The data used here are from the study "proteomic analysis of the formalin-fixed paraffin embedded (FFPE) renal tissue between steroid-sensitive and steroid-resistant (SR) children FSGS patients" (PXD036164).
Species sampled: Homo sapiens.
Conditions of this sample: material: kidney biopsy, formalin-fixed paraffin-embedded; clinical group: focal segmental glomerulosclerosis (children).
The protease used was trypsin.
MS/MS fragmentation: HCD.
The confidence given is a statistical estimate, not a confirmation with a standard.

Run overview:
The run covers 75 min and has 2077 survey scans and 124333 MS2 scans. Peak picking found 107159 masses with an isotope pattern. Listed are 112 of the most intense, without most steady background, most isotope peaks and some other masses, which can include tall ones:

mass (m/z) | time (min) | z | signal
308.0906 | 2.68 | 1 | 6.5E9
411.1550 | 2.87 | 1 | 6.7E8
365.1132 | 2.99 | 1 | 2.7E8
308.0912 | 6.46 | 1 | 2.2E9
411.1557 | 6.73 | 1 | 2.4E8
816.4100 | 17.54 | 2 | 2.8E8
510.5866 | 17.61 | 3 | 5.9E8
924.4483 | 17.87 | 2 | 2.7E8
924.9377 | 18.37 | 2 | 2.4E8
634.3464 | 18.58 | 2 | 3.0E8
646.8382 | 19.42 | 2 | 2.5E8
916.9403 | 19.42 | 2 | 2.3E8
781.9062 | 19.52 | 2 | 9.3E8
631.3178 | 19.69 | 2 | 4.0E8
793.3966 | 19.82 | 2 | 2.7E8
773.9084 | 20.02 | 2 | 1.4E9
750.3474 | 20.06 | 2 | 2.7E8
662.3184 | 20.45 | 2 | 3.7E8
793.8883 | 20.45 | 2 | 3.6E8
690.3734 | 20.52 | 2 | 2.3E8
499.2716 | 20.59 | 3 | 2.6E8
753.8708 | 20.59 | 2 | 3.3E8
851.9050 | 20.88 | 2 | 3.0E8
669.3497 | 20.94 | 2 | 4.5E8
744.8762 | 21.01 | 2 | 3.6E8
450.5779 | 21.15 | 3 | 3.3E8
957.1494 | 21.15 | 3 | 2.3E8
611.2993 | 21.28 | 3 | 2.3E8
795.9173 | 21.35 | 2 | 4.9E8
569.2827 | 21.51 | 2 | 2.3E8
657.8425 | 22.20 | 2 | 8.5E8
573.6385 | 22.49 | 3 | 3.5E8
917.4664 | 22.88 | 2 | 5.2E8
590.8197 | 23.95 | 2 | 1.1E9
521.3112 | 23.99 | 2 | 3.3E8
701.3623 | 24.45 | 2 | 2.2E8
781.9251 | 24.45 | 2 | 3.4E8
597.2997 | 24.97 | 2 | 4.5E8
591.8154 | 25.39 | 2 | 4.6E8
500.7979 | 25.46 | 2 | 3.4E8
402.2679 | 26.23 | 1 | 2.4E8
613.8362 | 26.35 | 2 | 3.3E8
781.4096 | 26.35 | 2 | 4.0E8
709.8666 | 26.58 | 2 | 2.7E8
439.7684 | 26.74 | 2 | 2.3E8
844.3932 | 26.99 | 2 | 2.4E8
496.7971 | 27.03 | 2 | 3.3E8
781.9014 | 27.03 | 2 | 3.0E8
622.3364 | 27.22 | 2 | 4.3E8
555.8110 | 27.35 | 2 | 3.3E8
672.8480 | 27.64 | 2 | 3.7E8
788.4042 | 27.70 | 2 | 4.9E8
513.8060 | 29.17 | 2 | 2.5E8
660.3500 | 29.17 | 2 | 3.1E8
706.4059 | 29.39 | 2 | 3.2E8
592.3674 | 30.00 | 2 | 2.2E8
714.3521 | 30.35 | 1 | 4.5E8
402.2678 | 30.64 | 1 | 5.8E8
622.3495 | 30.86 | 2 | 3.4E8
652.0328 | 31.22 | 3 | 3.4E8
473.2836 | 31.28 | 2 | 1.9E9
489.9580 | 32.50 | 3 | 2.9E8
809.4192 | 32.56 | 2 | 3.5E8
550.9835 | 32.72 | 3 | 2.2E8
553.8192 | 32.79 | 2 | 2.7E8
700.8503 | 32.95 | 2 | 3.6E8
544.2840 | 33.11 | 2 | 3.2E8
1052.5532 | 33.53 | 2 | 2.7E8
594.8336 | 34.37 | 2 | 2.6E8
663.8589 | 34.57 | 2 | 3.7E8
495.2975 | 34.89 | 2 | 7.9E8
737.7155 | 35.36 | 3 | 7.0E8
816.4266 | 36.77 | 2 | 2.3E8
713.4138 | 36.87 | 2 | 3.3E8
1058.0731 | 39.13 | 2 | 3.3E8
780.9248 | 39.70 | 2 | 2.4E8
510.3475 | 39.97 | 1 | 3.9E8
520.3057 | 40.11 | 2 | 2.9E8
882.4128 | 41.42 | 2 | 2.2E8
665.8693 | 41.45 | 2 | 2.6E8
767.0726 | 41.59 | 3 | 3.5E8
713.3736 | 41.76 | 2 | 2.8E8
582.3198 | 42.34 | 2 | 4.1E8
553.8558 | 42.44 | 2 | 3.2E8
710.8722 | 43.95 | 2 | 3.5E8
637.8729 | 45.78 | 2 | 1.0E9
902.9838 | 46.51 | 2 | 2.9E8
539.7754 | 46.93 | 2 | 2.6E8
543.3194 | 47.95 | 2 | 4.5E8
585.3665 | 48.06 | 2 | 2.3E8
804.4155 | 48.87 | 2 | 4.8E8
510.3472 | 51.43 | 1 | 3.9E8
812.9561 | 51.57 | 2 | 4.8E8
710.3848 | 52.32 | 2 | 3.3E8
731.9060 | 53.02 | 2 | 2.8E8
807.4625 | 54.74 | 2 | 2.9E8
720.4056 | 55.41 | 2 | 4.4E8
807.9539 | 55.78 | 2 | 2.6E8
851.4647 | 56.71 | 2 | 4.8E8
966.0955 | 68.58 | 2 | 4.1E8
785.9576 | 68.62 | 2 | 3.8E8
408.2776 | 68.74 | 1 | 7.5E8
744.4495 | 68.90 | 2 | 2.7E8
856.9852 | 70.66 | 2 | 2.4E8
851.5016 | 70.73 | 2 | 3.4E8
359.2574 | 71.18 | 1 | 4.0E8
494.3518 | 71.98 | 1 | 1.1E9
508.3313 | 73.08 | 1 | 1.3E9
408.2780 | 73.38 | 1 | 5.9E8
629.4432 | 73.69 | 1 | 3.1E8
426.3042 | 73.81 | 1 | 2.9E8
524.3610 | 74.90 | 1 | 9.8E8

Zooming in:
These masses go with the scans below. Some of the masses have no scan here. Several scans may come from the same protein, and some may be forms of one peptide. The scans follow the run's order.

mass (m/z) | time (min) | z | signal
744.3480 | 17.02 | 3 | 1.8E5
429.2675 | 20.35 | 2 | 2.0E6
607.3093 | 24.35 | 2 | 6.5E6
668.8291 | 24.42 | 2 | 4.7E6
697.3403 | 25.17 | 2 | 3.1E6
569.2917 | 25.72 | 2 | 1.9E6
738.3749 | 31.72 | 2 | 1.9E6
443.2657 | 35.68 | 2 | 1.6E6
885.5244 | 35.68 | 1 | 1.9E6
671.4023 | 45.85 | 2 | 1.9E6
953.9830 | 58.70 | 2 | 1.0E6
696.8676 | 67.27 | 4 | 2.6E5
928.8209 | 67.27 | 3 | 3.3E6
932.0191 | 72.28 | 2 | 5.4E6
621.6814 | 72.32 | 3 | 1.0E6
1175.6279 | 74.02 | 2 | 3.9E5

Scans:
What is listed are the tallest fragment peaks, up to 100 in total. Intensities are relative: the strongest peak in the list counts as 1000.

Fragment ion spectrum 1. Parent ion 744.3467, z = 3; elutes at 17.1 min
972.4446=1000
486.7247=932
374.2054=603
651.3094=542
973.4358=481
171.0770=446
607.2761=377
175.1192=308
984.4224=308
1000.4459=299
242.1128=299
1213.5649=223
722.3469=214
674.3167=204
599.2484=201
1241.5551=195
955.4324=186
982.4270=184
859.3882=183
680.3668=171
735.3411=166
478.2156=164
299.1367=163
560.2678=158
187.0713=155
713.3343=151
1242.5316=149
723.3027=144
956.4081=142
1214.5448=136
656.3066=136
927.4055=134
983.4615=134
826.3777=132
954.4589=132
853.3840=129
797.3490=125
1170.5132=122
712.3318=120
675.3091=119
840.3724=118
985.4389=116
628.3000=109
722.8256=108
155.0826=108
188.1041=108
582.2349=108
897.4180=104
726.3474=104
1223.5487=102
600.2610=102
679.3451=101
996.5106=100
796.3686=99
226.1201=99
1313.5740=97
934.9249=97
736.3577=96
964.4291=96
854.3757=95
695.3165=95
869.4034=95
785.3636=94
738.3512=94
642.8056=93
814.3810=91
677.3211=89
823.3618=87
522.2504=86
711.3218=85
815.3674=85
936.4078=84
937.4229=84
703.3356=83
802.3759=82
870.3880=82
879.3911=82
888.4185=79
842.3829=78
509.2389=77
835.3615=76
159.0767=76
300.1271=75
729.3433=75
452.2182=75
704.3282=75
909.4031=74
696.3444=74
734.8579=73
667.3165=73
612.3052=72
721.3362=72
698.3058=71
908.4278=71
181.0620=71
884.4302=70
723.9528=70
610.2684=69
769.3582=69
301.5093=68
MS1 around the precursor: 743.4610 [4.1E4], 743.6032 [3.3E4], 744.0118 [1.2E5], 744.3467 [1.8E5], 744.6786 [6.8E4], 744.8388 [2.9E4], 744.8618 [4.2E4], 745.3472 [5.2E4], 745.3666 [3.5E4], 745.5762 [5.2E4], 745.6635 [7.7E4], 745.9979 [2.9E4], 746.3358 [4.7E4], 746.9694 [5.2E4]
Possible peptides: unassigned

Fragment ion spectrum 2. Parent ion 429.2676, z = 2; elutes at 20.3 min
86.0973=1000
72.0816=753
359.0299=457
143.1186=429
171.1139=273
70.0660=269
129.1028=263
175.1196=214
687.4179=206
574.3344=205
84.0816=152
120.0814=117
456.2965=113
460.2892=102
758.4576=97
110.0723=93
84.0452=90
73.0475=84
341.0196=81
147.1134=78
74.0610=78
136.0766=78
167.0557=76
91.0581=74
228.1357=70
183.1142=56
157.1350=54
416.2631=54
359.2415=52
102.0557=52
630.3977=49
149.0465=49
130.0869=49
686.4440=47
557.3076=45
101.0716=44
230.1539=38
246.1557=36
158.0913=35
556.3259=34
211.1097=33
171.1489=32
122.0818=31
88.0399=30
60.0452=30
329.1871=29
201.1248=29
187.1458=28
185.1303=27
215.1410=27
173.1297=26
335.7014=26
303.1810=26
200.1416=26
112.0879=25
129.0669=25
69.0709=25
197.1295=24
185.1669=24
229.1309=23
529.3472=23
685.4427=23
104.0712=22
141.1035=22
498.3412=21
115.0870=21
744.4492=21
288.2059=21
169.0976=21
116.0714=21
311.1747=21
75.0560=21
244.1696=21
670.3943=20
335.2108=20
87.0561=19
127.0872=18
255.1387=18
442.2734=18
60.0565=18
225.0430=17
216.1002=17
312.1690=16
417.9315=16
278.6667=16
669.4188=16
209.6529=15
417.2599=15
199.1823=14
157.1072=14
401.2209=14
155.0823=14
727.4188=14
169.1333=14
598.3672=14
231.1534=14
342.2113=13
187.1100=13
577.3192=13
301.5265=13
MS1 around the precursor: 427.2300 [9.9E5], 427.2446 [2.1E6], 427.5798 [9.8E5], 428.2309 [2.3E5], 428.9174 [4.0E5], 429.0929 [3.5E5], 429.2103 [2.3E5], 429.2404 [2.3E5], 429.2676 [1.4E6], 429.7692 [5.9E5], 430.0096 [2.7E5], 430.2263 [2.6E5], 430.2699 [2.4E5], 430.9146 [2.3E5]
Possible peptides: {"VALNTLAR": "high"}
Source protein: Nicotinate-nucleotide pyrophosphorylase [carboxylating] (QPRT, Q15274)
Peak identities:
mz,ion
72.0816,Imm-V
74.0610,Imm-T
86.0973,Imm-L/I
87.0561,Imm-N
112.0879,Imm-R-NH3
143.1186,a2
157.1072,y1-H2O
157.1350,int(AL-CO)
158.0913,y1-NH3
171.1139,b2
175.1196,y1
185.1303,int(AL)
187.1458,int(TL-CO)
197.1295,int(TL-H2O)
200.1416,int(LN-CO)
215.1410,int(TL)
216.1002,int(NT)
228.1357,int(LN)
229.1309,y2-NH3
246.1557,y2
278.6667,y5-H2O^2+
335.2108,y6-H2O^2+
335.7014,y6-NH3^2+
342.2113,y3-NH3
359.2415,y3
460.2892,y4
556.3259,y5-H2O
557.3076,y5-NH3
574.3344,y5
670.3943,y6-NH3
687.4179,y6
758.4576,y7

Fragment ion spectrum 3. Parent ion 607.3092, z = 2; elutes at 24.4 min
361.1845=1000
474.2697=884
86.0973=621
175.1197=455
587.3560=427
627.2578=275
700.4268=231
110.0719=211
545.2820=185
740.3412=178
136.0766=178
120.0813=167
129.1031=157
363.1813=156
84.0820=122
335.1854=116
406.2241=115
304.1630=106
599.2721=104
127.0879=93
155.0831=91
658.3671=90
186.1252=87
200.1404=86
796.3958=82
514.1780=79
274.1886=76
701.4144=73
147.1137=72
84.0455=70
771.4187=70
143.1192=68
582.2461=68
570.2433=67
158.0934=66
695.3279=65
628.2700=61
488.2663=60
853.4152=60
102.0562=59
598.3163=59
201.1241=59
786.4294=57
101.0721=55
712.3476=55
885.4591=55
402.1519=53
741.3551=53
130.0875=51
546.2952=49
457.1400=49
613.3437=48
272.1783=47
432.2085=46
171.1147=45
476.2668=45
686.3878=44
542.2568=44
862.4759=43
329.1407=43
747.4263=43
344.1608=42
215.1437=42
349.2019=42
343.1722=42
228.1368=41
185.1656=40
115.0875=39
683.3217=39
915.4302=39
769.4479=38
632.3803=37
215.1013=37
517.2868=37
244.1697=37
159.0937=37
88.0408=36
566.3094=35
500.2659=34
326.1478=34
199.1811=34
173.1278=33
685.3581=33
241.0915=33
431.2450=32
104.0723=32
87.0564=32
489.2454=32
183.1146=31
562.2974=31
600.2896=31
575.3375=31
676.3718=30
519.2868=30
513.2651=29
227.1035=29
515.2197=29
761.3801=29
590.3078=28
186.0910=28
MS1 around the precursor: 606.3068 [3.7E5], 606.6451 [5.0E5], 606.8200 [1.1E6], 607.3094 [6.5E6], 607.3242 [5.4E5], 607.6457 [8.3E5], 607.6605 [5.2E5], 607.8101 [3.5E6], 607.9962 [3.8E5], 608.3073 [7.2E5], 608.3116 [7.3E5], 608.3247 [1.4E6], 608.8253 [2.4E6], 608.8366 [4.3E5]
Possible peptides: {"GPAHC[Trioxidation]LLLGER": "fairly high"}
Source protein: Nicotinate-nucleotide pyrophosphorylase [carboxylating] (QPRT, Q15274)
Peak identities:
mz,ion
84.0455,Imm-E-H2O
86.0973,Imm-L/I
102.0562,Imm-E
110.0719,Imm-H
127.0879,a2
143.1192,int(LG-CO)
155.0831,b2
158.0934,y1-NH3
171.1147,int(LG)
175.1197,y1
304.1630,y2
335.1854,a4
343.1722,y3-H2O
344.1608,y3-NH3
361.1845,y3
363.1813,b4
474.2697,y4
514.1780,b5
587.3560,y5
627.2578,b6
683.3217,int(PAHC[Trioxidation]LL)
700.4268,y6
712.3476,a7
740.3412,b7
853.4152,b8

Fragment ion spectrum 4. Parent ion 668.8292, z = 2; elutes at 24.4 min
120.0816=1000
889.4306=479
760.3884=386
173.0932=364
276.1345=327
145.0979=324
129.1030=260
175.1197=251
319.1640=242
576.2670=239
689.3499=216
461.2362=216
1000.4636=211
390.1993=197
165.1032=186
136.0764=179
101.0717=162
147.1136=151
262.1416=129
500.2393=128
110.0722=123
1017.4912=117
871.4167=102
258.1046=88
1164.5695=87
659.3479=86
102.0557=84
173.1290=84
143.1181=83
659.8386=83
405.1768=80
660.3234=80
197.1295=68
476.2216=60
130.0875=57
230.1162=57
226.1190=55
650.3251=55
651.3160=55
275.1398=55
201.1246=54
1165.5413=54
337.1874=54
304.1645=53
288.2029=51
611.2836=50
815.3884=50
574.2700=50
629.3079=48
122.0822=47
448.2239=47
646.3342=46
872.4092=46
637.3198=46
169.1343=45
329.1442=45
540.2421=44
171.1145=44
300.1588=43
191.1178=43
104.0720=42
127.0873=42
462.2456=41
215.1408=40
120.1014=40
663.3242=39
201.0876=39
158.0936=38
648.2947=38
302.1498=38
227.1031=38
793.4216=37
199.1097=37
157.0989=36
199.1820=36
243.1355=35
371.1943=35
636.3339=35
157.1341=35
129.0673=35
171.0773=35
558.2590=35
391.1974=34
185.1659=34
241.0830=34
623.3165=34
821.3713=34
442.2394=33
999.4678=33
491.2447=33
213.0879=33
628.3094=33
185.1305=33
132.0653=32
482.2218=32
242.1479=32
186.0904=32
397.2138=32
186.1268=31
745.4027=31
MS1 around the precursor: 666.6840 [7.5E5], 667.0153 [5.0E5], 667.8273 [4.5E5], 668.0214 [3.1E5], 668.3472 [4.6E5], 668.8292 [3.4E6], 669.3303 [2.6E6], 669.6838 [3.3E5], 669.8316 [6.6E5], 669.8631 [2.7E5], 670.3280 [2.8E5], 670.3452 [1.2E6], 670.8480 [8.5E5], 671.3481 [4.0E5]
Possible peptides: {"TAFQEALDAAGDK": "high"}
Source protein: Thioredoxin (TXN, P10599)
Peak identities:
mz,ion
101.0717,Imm-Q
102.0557,Imm-E
120.0816,Imm-F
129.0673,int(AG)
129.1030,y1-H2O
130.0875,y1-NH3
145.0979,a2
147.1136,y1
157.1341,int(AL-CO)
173.0932,b2
185.1305,int(AL)
201.0876,int(EA)
262.1416,y2
276.1345,int(FQ)
300.1588,int(ALD)
302.1498,b3-H2O
319.1640,y3
371.1943,int(ALDA)
390.1993,y4
405.1768,int(FQE)
448.2239,b4
461.2362,y5
500.2393,y10-H2O^2+
558.2590,y6-H2O
574.2700,y11-NH3^2+
576.2670,y6
689.3499,y7
760.3884,y8
871.4167,y9-H2O
872.4092,y9-NH3
889.4306,y9
1017.4912,y10
1164.5695,y11

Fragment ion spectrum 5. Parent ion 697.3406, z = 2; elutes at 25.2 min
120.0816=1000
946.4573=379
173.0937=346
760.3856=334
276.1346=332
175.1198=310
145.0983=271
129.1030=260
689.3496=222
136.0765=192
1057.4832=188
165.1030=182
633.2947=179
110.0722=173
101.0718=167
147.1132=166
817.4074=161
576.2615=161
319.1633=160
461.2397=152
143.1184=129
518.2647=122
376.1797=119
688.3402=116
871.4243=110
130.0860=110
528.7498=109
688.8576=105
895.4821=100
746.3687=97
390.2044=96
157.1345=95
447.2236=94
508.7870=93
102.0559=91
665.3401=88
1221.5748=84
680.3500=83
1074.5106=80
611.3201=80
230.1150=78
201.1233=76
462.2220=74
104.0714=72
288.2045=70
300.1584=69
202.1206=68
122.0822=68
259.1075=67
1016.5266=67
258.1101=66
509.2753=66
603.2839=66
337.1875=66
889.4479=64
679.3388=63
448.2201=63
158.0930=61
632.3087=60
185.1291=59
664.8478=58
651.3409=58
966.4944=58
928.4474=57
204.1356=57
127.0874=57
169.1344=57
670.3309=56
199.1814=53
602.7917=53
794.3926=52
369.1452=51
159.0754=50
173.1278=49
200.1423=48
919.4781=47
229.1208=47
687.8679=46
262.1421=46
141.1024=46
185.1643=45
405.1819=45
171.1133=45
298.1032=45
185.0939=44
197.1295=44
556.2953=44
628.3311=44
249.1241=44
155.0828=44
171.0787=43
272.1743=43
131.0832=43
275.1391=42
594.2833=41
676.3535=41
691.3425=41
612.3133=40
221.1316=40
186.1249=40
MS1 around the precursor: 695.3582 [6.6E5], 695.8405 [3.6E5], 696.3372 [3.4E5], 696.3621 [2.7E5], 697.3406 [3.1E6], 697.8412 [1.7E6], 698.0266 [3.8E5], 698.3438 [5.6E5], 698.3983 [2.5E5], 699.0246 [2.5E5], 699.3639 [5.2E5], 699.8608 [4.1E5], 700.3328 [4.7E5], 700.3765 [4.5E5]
Against scan 4, the neutral mass is about 57.02 Da heavier. The peaks in common include that scan's y1, y2, y3, y4, y5, y6, y7 and y8. Moved by the same mass: scan 4's y9 to 946.4573, y10 to 1074.5106, y11 to 1221.5748.
Possible peptides: {"TAFQE[Carbamidomethyl]ALDAAGDK": "low", "TAFQEALD[Carbamidomethyl]AAGDK": "very low"}
The site of the modification is ambiguous.
Source protein: Thioredoxin (TXN, P10599), if the peptide is right
Peak identities, taking the likeliest candidate:
mz,ion
101.0718,Imm-Q
120.0816,Imm-F
129.1030,y1-H2O
130.0860,y1-NH3
145.0983,a2
147.1132,y1
155.0828,b2-H2O
173.0937,b2
258.1101,int(DAA)
262.1421,y2
300.1584,int(ALD)
319.1633,y3
390.2044,y4
448.2201,b4
461.2397,y5
528.7498,y10-H2O^2+
576.2615,y6
688.3402,precursor-H2O^2+
689.3496,y7
760.3856,y8
928.4474,y9-H2O
946.4573,y9
1057.4832,b10-H2O
1074.5106,y10
1221.5748,y11

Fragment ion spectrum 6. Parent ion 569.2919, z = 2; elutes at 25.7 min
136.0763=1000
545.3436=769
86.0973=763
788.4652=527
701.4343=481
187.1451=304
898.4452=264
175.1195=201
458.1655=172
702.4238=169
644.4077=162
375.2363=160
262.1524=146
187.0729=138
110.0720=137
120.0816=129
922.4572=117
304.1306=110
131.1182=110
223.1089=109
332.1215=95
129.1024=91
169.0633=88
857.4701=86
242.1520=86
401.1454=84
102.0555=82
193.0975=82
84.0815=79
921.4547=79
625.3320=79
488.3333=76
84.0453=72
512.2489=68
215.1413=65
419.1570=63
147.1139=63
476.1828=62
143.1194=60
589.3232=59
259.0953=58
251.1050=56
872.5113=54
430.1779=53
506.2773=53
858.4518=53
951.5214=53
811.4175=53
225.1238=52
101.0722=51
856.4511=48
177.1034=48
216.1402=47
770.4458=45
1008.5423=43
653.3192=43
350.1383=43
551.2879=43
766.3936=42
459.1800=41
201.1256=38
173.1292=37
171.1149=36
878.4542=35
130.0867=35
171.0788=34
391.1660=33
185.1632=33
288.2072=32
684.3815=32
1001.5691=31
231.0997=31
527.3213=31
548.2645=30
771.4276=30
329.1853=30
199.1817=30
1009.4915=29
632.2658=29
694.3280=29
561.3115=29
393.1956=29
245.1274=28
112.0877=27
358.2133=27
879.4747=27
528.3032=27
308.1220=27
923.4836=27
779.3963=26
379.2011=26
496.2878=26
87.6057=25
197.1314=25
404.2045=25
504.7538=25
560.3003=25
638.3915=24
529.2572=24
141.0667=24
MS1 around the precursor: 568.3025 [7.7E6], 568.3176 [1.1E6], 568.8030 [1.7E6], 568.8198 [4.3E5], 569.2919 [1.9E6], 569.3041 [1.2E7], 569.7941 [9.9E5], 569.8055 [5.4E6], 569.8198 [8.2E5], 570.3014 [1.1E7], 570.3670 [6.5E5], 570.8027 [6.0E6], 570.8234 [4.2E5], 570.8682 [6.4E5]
Possible peptides: {"EEILM[Oxidation]LM[Oxidation]AR": "fairly high"}
Source protein: Small ribosomal subunit protein mS39 (PTCD3, Q96EY7)
Peak identities:
mz,ion
84.0453,Imm-E-H2O
86.0973,Imm-L/I
102.0555,a1
112.0877,Imm-R-NH3
175.1195,y1
231.0997,a2
245.1274,y4-NH3^2+
259.0953,b2
393.1956,y3
506.2773,y4
653.3192,y5
766.3936,y6
879.4747,y7

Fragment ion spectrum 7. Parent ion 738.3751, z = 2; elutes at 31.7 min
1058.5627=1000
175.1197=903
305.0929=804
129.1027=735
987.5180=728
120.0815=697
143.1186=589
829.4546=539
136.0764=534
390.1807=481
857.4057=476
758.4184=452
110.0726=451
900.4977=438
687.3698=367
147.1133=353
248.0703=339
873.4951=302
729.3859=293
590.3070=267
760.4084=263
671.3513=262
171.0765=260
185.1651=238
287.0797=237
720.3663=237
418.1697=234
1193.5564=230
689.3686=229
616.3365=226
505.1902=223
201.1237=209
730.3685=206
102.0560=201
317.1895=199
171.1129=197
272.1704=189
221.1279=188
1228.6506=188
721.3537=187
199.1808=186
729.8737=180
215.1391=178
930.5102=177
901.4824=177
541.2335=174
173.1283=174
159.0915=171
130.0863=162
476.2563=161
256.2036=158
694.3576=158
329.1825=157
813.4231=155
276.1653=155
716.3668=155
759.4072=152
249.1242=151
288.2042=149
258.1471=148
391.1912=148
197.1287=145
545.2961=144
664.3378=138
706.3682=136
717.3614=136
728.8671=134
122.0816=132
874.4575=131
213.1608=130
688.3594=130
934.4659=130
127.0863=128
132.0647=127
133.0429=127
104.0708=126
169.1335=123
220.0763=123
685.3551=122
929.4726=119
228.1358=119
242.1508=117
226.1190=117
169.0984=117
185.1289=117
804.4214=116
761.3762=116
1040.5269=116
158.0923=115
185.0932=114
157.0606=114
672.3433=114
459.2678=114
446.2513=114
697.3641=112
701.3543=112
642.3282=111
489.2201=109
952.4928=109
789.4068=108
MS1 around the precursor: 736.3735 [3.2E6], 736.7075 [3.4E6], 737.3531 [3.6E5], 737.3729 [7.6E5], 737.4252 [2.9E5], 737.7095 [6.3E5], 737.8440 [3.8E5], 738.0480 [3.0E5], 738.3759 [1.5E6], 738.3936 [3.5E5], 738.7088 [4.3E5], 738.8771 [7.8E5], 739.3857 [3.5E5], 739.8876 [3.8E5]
Possible peptides: {"C[Carbamidomethyl]SGIASAAAAAVEAAR": "high"}
Source protein: Nicotinate-nucleotide pyrophosphorylase [carboxylating] (QPRT, Q15274)
Peak identities:
mz,ion
102.0560,Imm-E
133.0429,a1
158.0923,y1-NH3
175.1197,y1
220.0763,a2
242.1508,int(GIA)
248.0703,b2
258.1471,int(SGI)
287.0797,b3-H2O
305.0929,b3
317.1895,y3
329.1825,int(SGIA)
390.1807,a4
418.1697,b4
489.2201,b5
545.2961,y5
616.3365,y6
687.3698,y7
758.4184,y8
829.4546,y9
900.4977,y10
987.5180,y11
1058.5627,y12
1228.6506,y14

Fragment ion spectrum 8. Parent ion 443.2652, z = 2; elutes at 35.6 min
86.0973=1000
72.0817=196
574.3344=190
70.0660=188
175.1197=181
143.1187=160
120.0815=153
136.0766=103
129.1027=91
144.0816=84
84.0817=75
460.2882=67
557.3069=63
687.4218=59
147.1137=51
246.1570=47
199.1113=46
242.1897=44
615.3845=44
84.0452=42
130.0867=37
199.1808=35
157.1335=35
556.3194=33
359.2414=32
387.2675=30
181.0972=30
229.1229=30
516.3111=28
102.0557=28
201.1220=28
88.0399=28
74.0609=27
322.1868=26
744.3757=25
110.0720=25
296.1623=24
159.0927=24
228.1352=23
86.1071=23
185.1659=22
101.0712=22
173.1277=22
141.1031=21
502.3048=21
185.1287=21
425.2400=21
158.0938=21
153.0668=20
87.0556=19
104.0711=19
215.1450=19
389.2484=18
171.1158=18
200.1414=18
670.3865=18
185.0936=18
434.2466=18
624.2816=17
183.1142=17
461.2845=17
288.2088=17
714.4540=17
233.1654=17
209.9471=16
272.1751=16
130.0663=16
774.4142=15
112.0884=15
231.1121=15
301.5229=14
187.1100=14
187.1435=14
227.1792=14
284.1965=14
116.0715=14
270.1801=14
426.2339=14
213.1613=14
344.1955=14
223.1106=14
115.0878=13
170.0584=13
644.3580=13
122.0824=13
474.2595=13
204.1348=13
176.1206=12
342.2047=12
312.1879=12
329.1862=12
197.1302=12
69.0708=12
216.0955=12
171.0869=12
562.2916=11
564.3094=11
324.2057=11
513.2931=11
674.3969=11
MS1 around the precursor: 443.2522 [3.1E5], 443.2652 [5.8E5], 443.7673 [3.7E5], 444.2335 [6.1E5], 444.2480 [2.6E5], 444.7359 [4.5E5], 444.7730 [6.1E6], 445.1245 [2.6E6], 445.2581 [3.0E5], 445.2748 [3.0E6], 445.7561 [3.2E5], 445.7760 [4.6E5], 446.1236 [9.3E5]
Relative to scan 2, the neutral mass is about 28.00 Da heavier. Recurring here: that scan's y1, y2, y3, y4, y5 and y6. Moved by the same mass: that scan's b2 to 199.1113.
Possible peptides: {"[Formyl]-VALNTLAR": "fairly high"}
Source protein: Nicotinate-nucleotide pyrophosphorylase [carboxylating] (QPRT, Q15274)
Peak identities:
mz,ion
72.0817,Imm-V
74.0609,Imm-T
86.0973,Imm-L/I
87.0556,Imm-N
112.0884,Imm-R-NH3
157.1335,int(AL-CO)
158.0938,y1-NH3
171.1158,a2
175.1197,y1
181.0972,b2-H2O
185.1287,int(AL)
199.1113,b2
200.1414,int(LN-CO)
228.1352,int(LN)
246.1570,y2
284.1965,a3
312.1879,b3
329.1862,int(LNT)
359.2414,y3
426.2339,b4
460.2882,y4
556.3194,y5-H2O
557.3069,y5-NH3
574.3344,y5
670.3865,y6-NH3
687.4218,y6

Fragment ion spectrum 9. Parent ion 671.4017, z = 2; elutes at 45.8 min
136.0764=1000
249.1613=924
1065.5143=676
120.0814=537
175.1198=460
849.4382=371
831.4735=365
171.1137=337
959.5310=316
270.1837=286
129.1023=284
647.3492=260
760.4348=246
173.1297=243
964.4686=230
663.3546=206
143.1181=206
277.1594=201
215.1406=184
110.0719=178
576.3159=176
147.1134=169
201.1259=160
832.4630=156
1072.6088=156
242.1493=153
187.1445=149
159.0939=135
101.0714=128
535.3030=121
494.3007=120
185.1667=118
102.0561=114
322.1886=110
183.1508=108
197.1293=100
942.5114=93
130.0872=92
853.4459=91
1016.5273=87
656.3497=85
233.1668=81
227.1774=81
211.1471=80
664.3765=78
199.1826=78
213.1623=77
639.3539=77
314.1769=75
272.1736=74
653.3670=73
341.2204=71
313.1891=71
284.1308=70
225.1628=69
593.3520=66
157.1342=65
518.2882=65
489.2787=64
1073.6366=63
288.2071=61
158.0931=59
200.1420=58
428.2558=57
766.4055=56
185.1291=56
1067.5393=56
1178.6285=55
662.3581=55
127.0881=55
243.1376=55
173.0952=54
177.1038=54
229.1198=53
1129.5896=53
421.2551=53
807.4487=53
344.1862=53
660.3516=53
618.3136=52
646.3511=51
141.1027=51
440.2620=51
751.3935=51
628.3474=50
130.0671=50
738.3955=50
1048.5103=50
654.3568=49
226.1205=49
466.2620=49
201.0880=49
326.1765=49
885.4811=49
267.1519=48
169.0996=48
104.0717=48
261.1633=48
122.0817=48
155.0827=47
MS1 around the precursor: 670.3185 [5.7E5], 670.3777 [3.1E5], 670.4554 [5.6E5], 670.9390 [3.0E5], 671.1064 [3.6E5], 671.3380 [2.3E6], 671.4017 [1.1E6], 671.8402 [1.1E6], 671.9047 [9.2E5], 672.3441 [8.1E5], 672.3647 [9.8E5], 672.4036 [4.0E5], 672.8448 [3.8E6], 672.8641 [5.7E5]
Possible peptides: {"VAVLQALASTVNR": "high"}
Source protein: Small ribosomal subunit protein mS39 (PTCD3, Q96EY7)
Peak identities:
mz,ion
101.0714,Imm-Q
143.1181,a2
158.0931,y1-NH3
171.1137,b2
175.1198,y1
270.1837,b3
313.1891,int(LQA)
341.2204,int(VLQ)
489.2787,y4
494.3007,b5-NH3
576.3159,y5
647.3492,y6
760.4348,y7
831.4735,y8
942.5114,y9-NH3
959.5310,y9
1072.6088,y10
Another precursor seems to contribute: YITDWQNVFR, 2+, precursor 671.34. Ions: y2 322.1886, y3 421.2551, y4 535.3030, y6 849.4382, y7 964.4686, y8 1065.5143

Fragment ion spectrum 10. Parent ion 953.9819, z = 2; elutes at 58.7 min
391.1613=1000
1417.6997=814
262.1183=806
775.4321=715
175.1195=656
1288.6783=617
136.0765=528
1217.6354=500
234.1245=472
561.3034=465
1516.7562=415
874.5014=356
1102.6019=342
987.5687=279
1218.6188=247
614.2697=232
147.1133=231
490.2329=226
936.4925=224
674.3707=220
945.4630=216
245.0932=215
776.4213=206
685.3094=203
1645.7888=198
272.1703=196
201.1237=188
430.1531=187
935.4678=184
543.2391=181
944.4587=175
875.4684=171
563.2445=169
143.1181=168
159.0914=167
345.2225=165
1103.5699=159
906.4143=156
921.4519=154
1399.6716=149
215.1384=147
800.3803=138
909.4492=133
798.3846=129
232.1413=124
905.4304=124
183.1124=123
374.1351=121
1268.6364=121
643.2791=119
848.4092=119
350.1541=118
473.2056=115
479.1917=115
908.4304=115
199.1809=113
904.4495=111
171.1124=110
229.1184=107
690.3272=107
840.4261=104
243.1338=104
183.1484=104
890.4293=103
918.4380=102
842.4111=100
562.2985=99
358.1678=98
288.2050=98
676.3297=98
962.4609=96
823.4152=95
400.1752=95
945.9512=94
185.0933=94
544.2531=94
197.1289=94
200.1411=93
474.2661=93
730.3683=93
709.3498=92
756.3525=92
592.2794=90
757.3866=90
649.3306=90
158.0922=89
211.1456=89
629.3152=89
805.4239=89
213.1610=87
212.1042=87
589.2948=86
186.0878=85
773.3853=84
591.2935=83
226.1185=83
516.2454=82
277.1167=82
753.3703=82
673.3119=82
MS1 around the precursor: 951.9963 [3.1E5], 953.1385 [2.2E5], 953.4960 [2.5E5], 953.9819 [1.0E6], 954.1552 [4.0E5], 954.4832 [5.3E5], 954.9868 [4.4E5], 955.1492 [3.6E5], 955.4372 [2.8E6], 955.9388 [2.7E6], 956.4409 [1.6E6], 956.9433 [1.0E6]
Possible peptides: {"NFEVEADDLVTISELGR": "high"}
Source protein: Dual specificity mitogen-activated protein kinase kinase 3 (MAP2K3, P46734)
Peak identities:
mz,ion
143.1181,int(LG-CO)
158.0922,y1-NH3
171.1124,int(LG)
175.1195,y1
183.1124,int(VT-H2O)
197.1289,int(TI-H2O)
201.1237,int(VT)
213.1610,int(LV)
215.1384,int(TI)
229.1184,int(EV)
232.1413,y2
234.1245,a2
243.1338,int(EL)
245.0932,b2-NH3
262.1183,b2
277.1167,int(FE)
345.2225,y3
374.1351,b3-NH3
391.1613,b3
473.2056,b4-NH3
474.2661,y4
490.2329,b4
561.3034,y5
674.3707,y6
709.3498,y13^2+
775.4321,y7
823.4152,y15^2+
874.5014,y8
945.4630,precursor-NH3^2+
987.5687,y9
1102.6019,y10
1217.6354,y11
1288.6783,y12
1417.6997,y13
1516.7562,y14

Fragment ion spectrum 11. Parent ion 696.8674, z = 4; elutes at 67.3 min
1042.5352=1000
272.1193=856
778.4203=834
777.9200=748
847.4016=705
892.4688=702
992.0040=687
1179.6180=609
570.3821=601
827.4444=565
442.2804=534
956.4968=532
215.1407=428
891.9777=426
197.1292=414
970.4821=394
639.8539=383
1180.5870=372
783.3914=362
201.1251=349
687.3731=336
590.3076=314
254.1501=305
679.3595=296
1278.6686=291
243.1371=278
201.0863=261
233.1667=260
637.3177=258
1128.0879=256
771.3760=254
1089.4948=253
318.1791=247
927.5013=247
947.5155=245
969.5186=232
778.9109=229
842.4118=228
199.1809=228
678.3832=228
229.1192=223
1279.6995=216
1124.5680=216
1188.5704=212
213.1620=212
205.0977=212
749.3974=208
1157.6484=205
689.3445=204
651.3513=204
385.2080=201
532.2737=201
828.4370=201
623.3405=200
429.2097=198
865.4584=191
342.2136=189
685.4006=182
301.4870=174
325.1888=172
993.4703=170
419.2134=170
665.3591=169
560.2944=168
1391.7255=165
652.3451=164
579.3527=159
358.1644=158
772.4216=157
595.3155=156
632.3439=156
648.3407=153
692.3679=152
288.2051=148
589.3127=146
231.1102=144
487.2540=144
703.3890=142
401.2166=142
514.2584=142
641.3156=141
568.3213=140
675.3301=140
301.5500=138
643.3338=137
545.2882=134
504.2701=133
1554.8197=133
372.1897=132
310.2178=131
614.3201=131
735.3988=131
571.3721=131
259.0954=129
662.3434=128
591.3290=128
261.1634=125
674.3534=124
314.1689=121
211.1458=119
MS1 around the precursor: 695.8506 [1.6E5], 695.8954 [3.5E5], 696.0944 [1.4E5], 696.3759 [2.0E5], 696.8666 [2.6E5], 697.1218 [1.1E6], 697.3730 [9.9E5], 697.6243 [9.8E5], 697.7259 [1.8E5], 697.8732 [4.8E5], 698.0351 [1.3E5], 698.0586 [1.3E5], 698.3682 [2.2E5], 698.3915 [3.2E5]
Possible peptides: {"LVEM[Oxidation]GPAGAQFLGPVIVEIPHFGSM[Oxidation]R": "fairly high"}
Source protein: Ankyrin-3 (ANK3, Q12955)
Peak identities:
mz,ion
205.0977,y3^2+
213.1620,b2
648.3407,y17^3+
651.3513,y11^2+
692.3679,precursor-H2O^4+
749.3974,y13^2+
771.3760,b8
777.9200,y14^2+
778.4203,y14^2+ isotope
783.3914,y7-CH4SO
842.4118,b9
847.4016,y7
970.4821,b10
1089.4948,y9
1179.6180,b23-H2O^2+
1188.5704,y10
1554.8197,y14

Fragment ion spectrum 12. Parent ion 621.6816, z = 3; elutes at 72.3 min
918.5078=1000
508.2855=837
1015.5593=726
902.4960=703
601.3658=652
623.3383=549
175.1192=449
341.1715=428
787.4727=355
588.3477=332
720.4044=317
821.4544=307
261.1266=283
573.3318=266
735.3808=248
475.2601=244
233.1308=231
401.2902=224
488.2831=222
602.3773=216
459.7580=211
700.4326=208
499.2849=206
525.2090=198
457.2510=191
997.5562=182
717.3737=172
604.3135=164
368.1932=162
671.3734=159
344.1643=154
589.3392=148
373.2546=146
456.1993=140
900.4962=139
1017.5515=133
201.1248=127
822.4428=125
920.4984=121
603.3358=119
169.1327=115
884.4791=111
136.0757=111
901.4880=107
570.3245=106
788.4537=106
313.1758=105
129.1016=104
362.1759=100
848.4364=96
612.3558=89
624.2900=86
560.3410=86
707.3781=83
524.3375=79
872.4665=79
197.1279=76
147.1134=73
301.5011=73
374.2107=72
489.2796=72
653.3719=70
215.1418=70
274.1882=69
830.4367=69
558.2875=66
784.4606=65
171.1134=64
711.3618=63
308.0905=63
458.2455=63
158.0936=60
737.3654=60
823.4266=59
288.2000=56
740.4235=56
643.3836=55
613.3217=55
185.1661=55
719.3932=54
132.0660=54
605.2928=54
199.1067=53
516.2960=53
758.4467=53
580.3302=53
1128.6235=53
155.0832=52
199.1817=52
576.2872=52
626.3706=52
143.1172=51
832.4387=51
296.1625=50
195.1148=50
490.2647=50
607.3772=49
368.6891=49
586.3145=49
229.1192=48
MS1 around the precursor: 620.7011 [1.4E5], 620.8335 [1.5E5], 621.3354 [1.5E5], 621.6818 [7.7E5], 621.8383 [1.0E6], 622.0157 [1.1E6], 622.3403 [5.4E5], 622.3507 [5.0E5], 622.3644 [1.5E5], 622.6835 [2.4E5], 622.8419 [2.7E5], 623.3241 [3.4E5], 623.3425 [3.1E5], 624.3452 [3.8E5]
Possible peptides: {"M[Oxidation]LTLLM[Oxidation]LPPTFGDLLR": "high"}
Source protein: Cocaine esterase (CES2, O00748)
Peak identities:
mz,ion
158.0936,y1-NH3
171.1134,int(PT-CO)
175.1192,y1
195.1148,int(PP)
197.1279,b2-CH4SO
199.1067,int(PT)
201.1248,int(DL-CO)
215.1418,int(LT)
229.1192,int(DL)
233.1308,a2
261.1266,b2
288.2000,y2
296.1625,int(PPT)
344.1643,b3-H2O
362.1759,b3
374.2107,int(LLM[Oxidation])
401.2902,y3
457.2510,b4-H2O
459.7580,y8^2+
475.2601,b4
499.2849,y4-NH3
508.2855,y9^2+
570.3245,b5-H2O
573.3318,y5
588.3477,b5
717.3737,b6-H2O
720.4044,y6
735.3808,b6
821.4544,y7
900.4962,y8-H2O
901.4880,y8-NH3
918.5078,y8
997.5562,y9-H2O
1015.5593,y9

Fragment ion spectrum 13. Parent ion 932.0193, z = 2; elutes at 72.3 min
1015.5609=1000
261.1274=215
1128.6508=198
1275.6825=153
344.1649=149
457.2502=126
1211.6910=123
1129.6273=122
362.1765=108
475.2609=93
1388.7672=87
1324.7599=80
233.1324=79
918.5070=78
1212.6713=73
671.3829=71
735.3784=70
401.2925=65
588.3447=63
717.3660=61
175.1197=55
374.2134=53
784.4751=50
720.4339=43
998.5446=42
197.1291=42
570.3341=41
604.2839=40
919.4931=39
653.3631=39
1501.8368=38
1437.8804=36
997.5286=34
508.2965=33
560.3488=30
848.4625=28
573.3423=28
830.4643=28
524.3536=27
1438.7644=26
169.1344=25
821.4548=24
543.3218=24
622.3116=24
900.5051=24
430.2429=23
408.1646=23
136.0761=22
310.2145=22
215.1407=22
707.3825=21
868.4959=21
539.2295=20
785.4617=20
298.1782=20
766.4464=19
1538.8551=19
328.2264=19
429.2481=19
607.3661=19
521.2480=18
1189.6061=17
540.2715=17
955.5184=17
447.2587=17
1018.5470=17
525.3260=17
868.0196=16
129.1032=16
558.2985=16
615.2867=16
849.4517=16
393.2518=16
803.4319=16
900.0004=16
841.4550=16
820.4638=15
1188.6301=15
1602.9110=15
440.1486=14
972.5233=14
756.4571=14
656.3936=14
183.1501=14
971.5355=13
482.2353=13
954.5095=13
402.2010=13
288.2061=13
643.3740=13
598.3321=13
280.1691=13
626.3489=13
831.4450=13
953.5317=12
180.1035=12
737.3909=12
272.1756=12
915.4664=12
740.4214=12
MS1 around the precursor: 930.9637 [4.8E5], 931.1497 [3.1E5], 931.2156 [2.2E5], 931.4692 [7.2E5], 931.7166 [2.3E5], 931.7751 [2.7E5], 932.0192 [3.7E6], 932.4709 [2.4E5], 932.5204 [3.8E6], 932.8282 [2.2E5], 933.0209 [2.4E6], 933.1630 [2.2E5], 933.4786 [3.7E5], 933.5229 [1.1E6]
Same neutral mass as scan 12, in a different charge state and at about the same time. Shared peaks include that scan's b6, y1, y2, y3, y5, y7, y8 and y9.
Possible peptides: {"M[Oxidation]LTLLM[Oxidation]LPPTFGDLLR": "high"}
Source protein: Cocaine esterase (CES2, O00748)
Peak identities:
mz,ion
175.1197,y1
197.1291,b2-CH4SO
215.1407,int(LT)
233.1324,a2
261.1274,b2
288.2061,y2
298.1782,b3-CH4SO
310.2145,int(LTL-H2O)
328.2264,int(LTL)
344.1649,b3-H2O
362.1765,b3
374.2134,int(LLM[Oxidation])
401.2925,y3
457.2502,b4-H2O
475.2609,b4
560.3488,a5
570.3341,b5-H2O
573.3423,y5
588.3447,b5
671.3829,b6-CH4SO
707.3825,a6
717.3660,b6-H2O
735.3784,b6
821.4548,y7
830.4643,b7-H2O
848.4625,b7
900.5051,y8-H2O
918.5070,y8
998.5446,y9-NH3
1015.5609,y9
1128.6508,y10
1211.6910,y11-CH4SO
1275.6825,y11
1324.7599,y12-CH4SO
1388.7672,y12
1501.8368,y13
1602.9110,y14

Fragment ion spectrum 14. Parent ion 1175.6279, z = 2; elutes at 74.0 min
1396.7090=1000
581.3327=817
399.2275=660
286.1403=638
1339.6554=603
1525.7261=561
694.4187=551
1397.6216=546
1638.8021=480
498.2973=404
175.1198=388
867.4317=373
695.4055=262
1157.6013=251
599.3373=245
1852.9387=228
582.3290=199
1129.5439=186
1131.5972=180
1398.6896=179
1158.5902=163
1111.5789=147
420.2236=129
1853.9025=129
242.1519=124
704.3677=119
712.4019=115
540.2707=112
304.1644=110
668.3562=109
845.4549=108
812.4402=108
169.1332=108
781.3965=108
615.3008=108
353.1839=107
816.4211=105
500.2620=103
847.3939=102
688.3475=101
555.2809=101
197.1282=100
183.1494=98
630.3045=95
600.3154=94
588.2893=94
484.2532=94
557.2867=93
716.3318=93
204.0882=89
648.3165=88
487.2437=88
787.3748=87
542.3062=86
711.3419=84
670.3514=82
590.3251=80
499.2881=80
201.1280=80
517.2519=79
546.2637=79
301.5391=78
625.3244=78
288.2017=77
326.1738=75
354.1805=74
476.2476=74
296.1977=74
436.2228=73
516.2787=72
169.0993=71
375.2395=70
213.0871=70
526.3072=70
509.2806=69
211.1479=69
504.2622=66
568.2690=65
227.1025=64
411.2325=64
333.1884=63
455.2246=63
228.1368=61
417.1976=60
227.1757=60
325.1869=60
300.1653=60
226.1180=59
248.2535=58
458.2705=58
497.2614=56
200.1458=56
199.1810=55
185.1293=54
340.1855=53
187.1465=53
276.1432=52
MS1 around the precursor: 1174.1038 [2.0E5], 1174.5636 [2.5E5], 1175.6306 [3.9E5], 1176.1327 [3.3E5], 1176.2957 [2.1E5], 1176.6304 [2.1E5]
Possible peptides: {"[Carbamidomethyl]-IDIVTLLEGPIFDYGNISGTR": "medium"}
Source protein: Ankyrin-3 (ANK3, Q12955), if the peptide is right
Peak identities:
mz,ion
175.1198,y1
199.1810,int(LL-CO)
227.1757,int(LL)
286.1403,b2
333.1884,y3
399.2275,b3
420.2236,y4
498.2973,b4
516.2787,y5-NH3
581.3327,b5-H2O
599.3373,b5
694.4187,b6-H2O
704.3677,y7
867.4317,y8
1129.5439,y10
1339.6554,y12
1396.7090,y13
1525.7261,y14
1638.8021,y15
1852.9387,y17

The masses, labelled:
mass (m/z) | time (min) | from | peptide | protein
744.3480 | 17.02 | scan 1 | unassigned | -
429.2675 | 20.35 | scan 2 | VALNTLAR | QPRT
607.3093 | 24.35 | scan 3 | GPAHC[Trioxidation]LLLGER | QPRT
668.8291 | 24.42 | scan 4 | TAFQEALDAAGDK | TXN
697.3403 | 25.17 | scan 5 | TAFQE[Carbamidomethyl]ALDAAGDK (uncertain) | TXN, if the peptide is right
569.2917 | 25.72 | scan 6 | EEILM[Oxidation]LM[Oxidation]AR | PTCD3
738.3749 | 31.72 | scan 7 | C[Carbamidomethyl]SGIASAAAAAVEAAR | QPRT
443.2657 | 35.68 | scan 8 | [Formyl]-VALNTLAR | QPRT
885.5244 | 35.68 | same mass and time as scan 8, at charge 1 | [Formyl]-VALNTLAR | QPRT
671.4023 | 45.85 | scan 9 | VAVLQALASTVNR | PTCD3
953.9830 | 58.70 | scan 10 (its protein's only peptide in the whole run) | NFEVEADDLVTISELGR | MAP2K3 (rests on one peptide)
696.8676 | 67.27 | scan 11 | LVEM[Oxidation]GPAGAQFLGPVIVEIPHFGSM[Oxidation]R | ANK3
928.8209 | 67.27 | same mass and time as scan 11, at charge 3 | LVEM[Oxidation]GPAGAQFLGPVIVEIPHFGSM[Oxidation]R | ANK3
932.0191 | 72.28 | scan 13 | M[Oxidation]LTLLM[Oxidation]LPPTFGDLLR | CES2
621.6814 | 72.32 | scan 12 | M[Oxidation]LTLLM[Oxidation]LPPTFGDLLR | CES2
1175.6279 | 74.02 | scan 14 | [Carbamidomethyl]-IDIVTLLEGPIFDYGNISGTR (uncertain) | ANK3, if the peptide is right

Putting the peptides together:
- Scans 2, 3, 7 and 8: 3 peptides of Nicotinate-nucleotide pyrophosphorylase [carboxylating] (QPRT, Q15274). These scans cover residues 92-126 of its 297 residues.
- Scans 6 and 9: 2 peptides of Small ribosomal subunit protein mS39 (PTCD3, Q96EY7). These scans cover residues 68-80 and 529-537 of its 689 residues.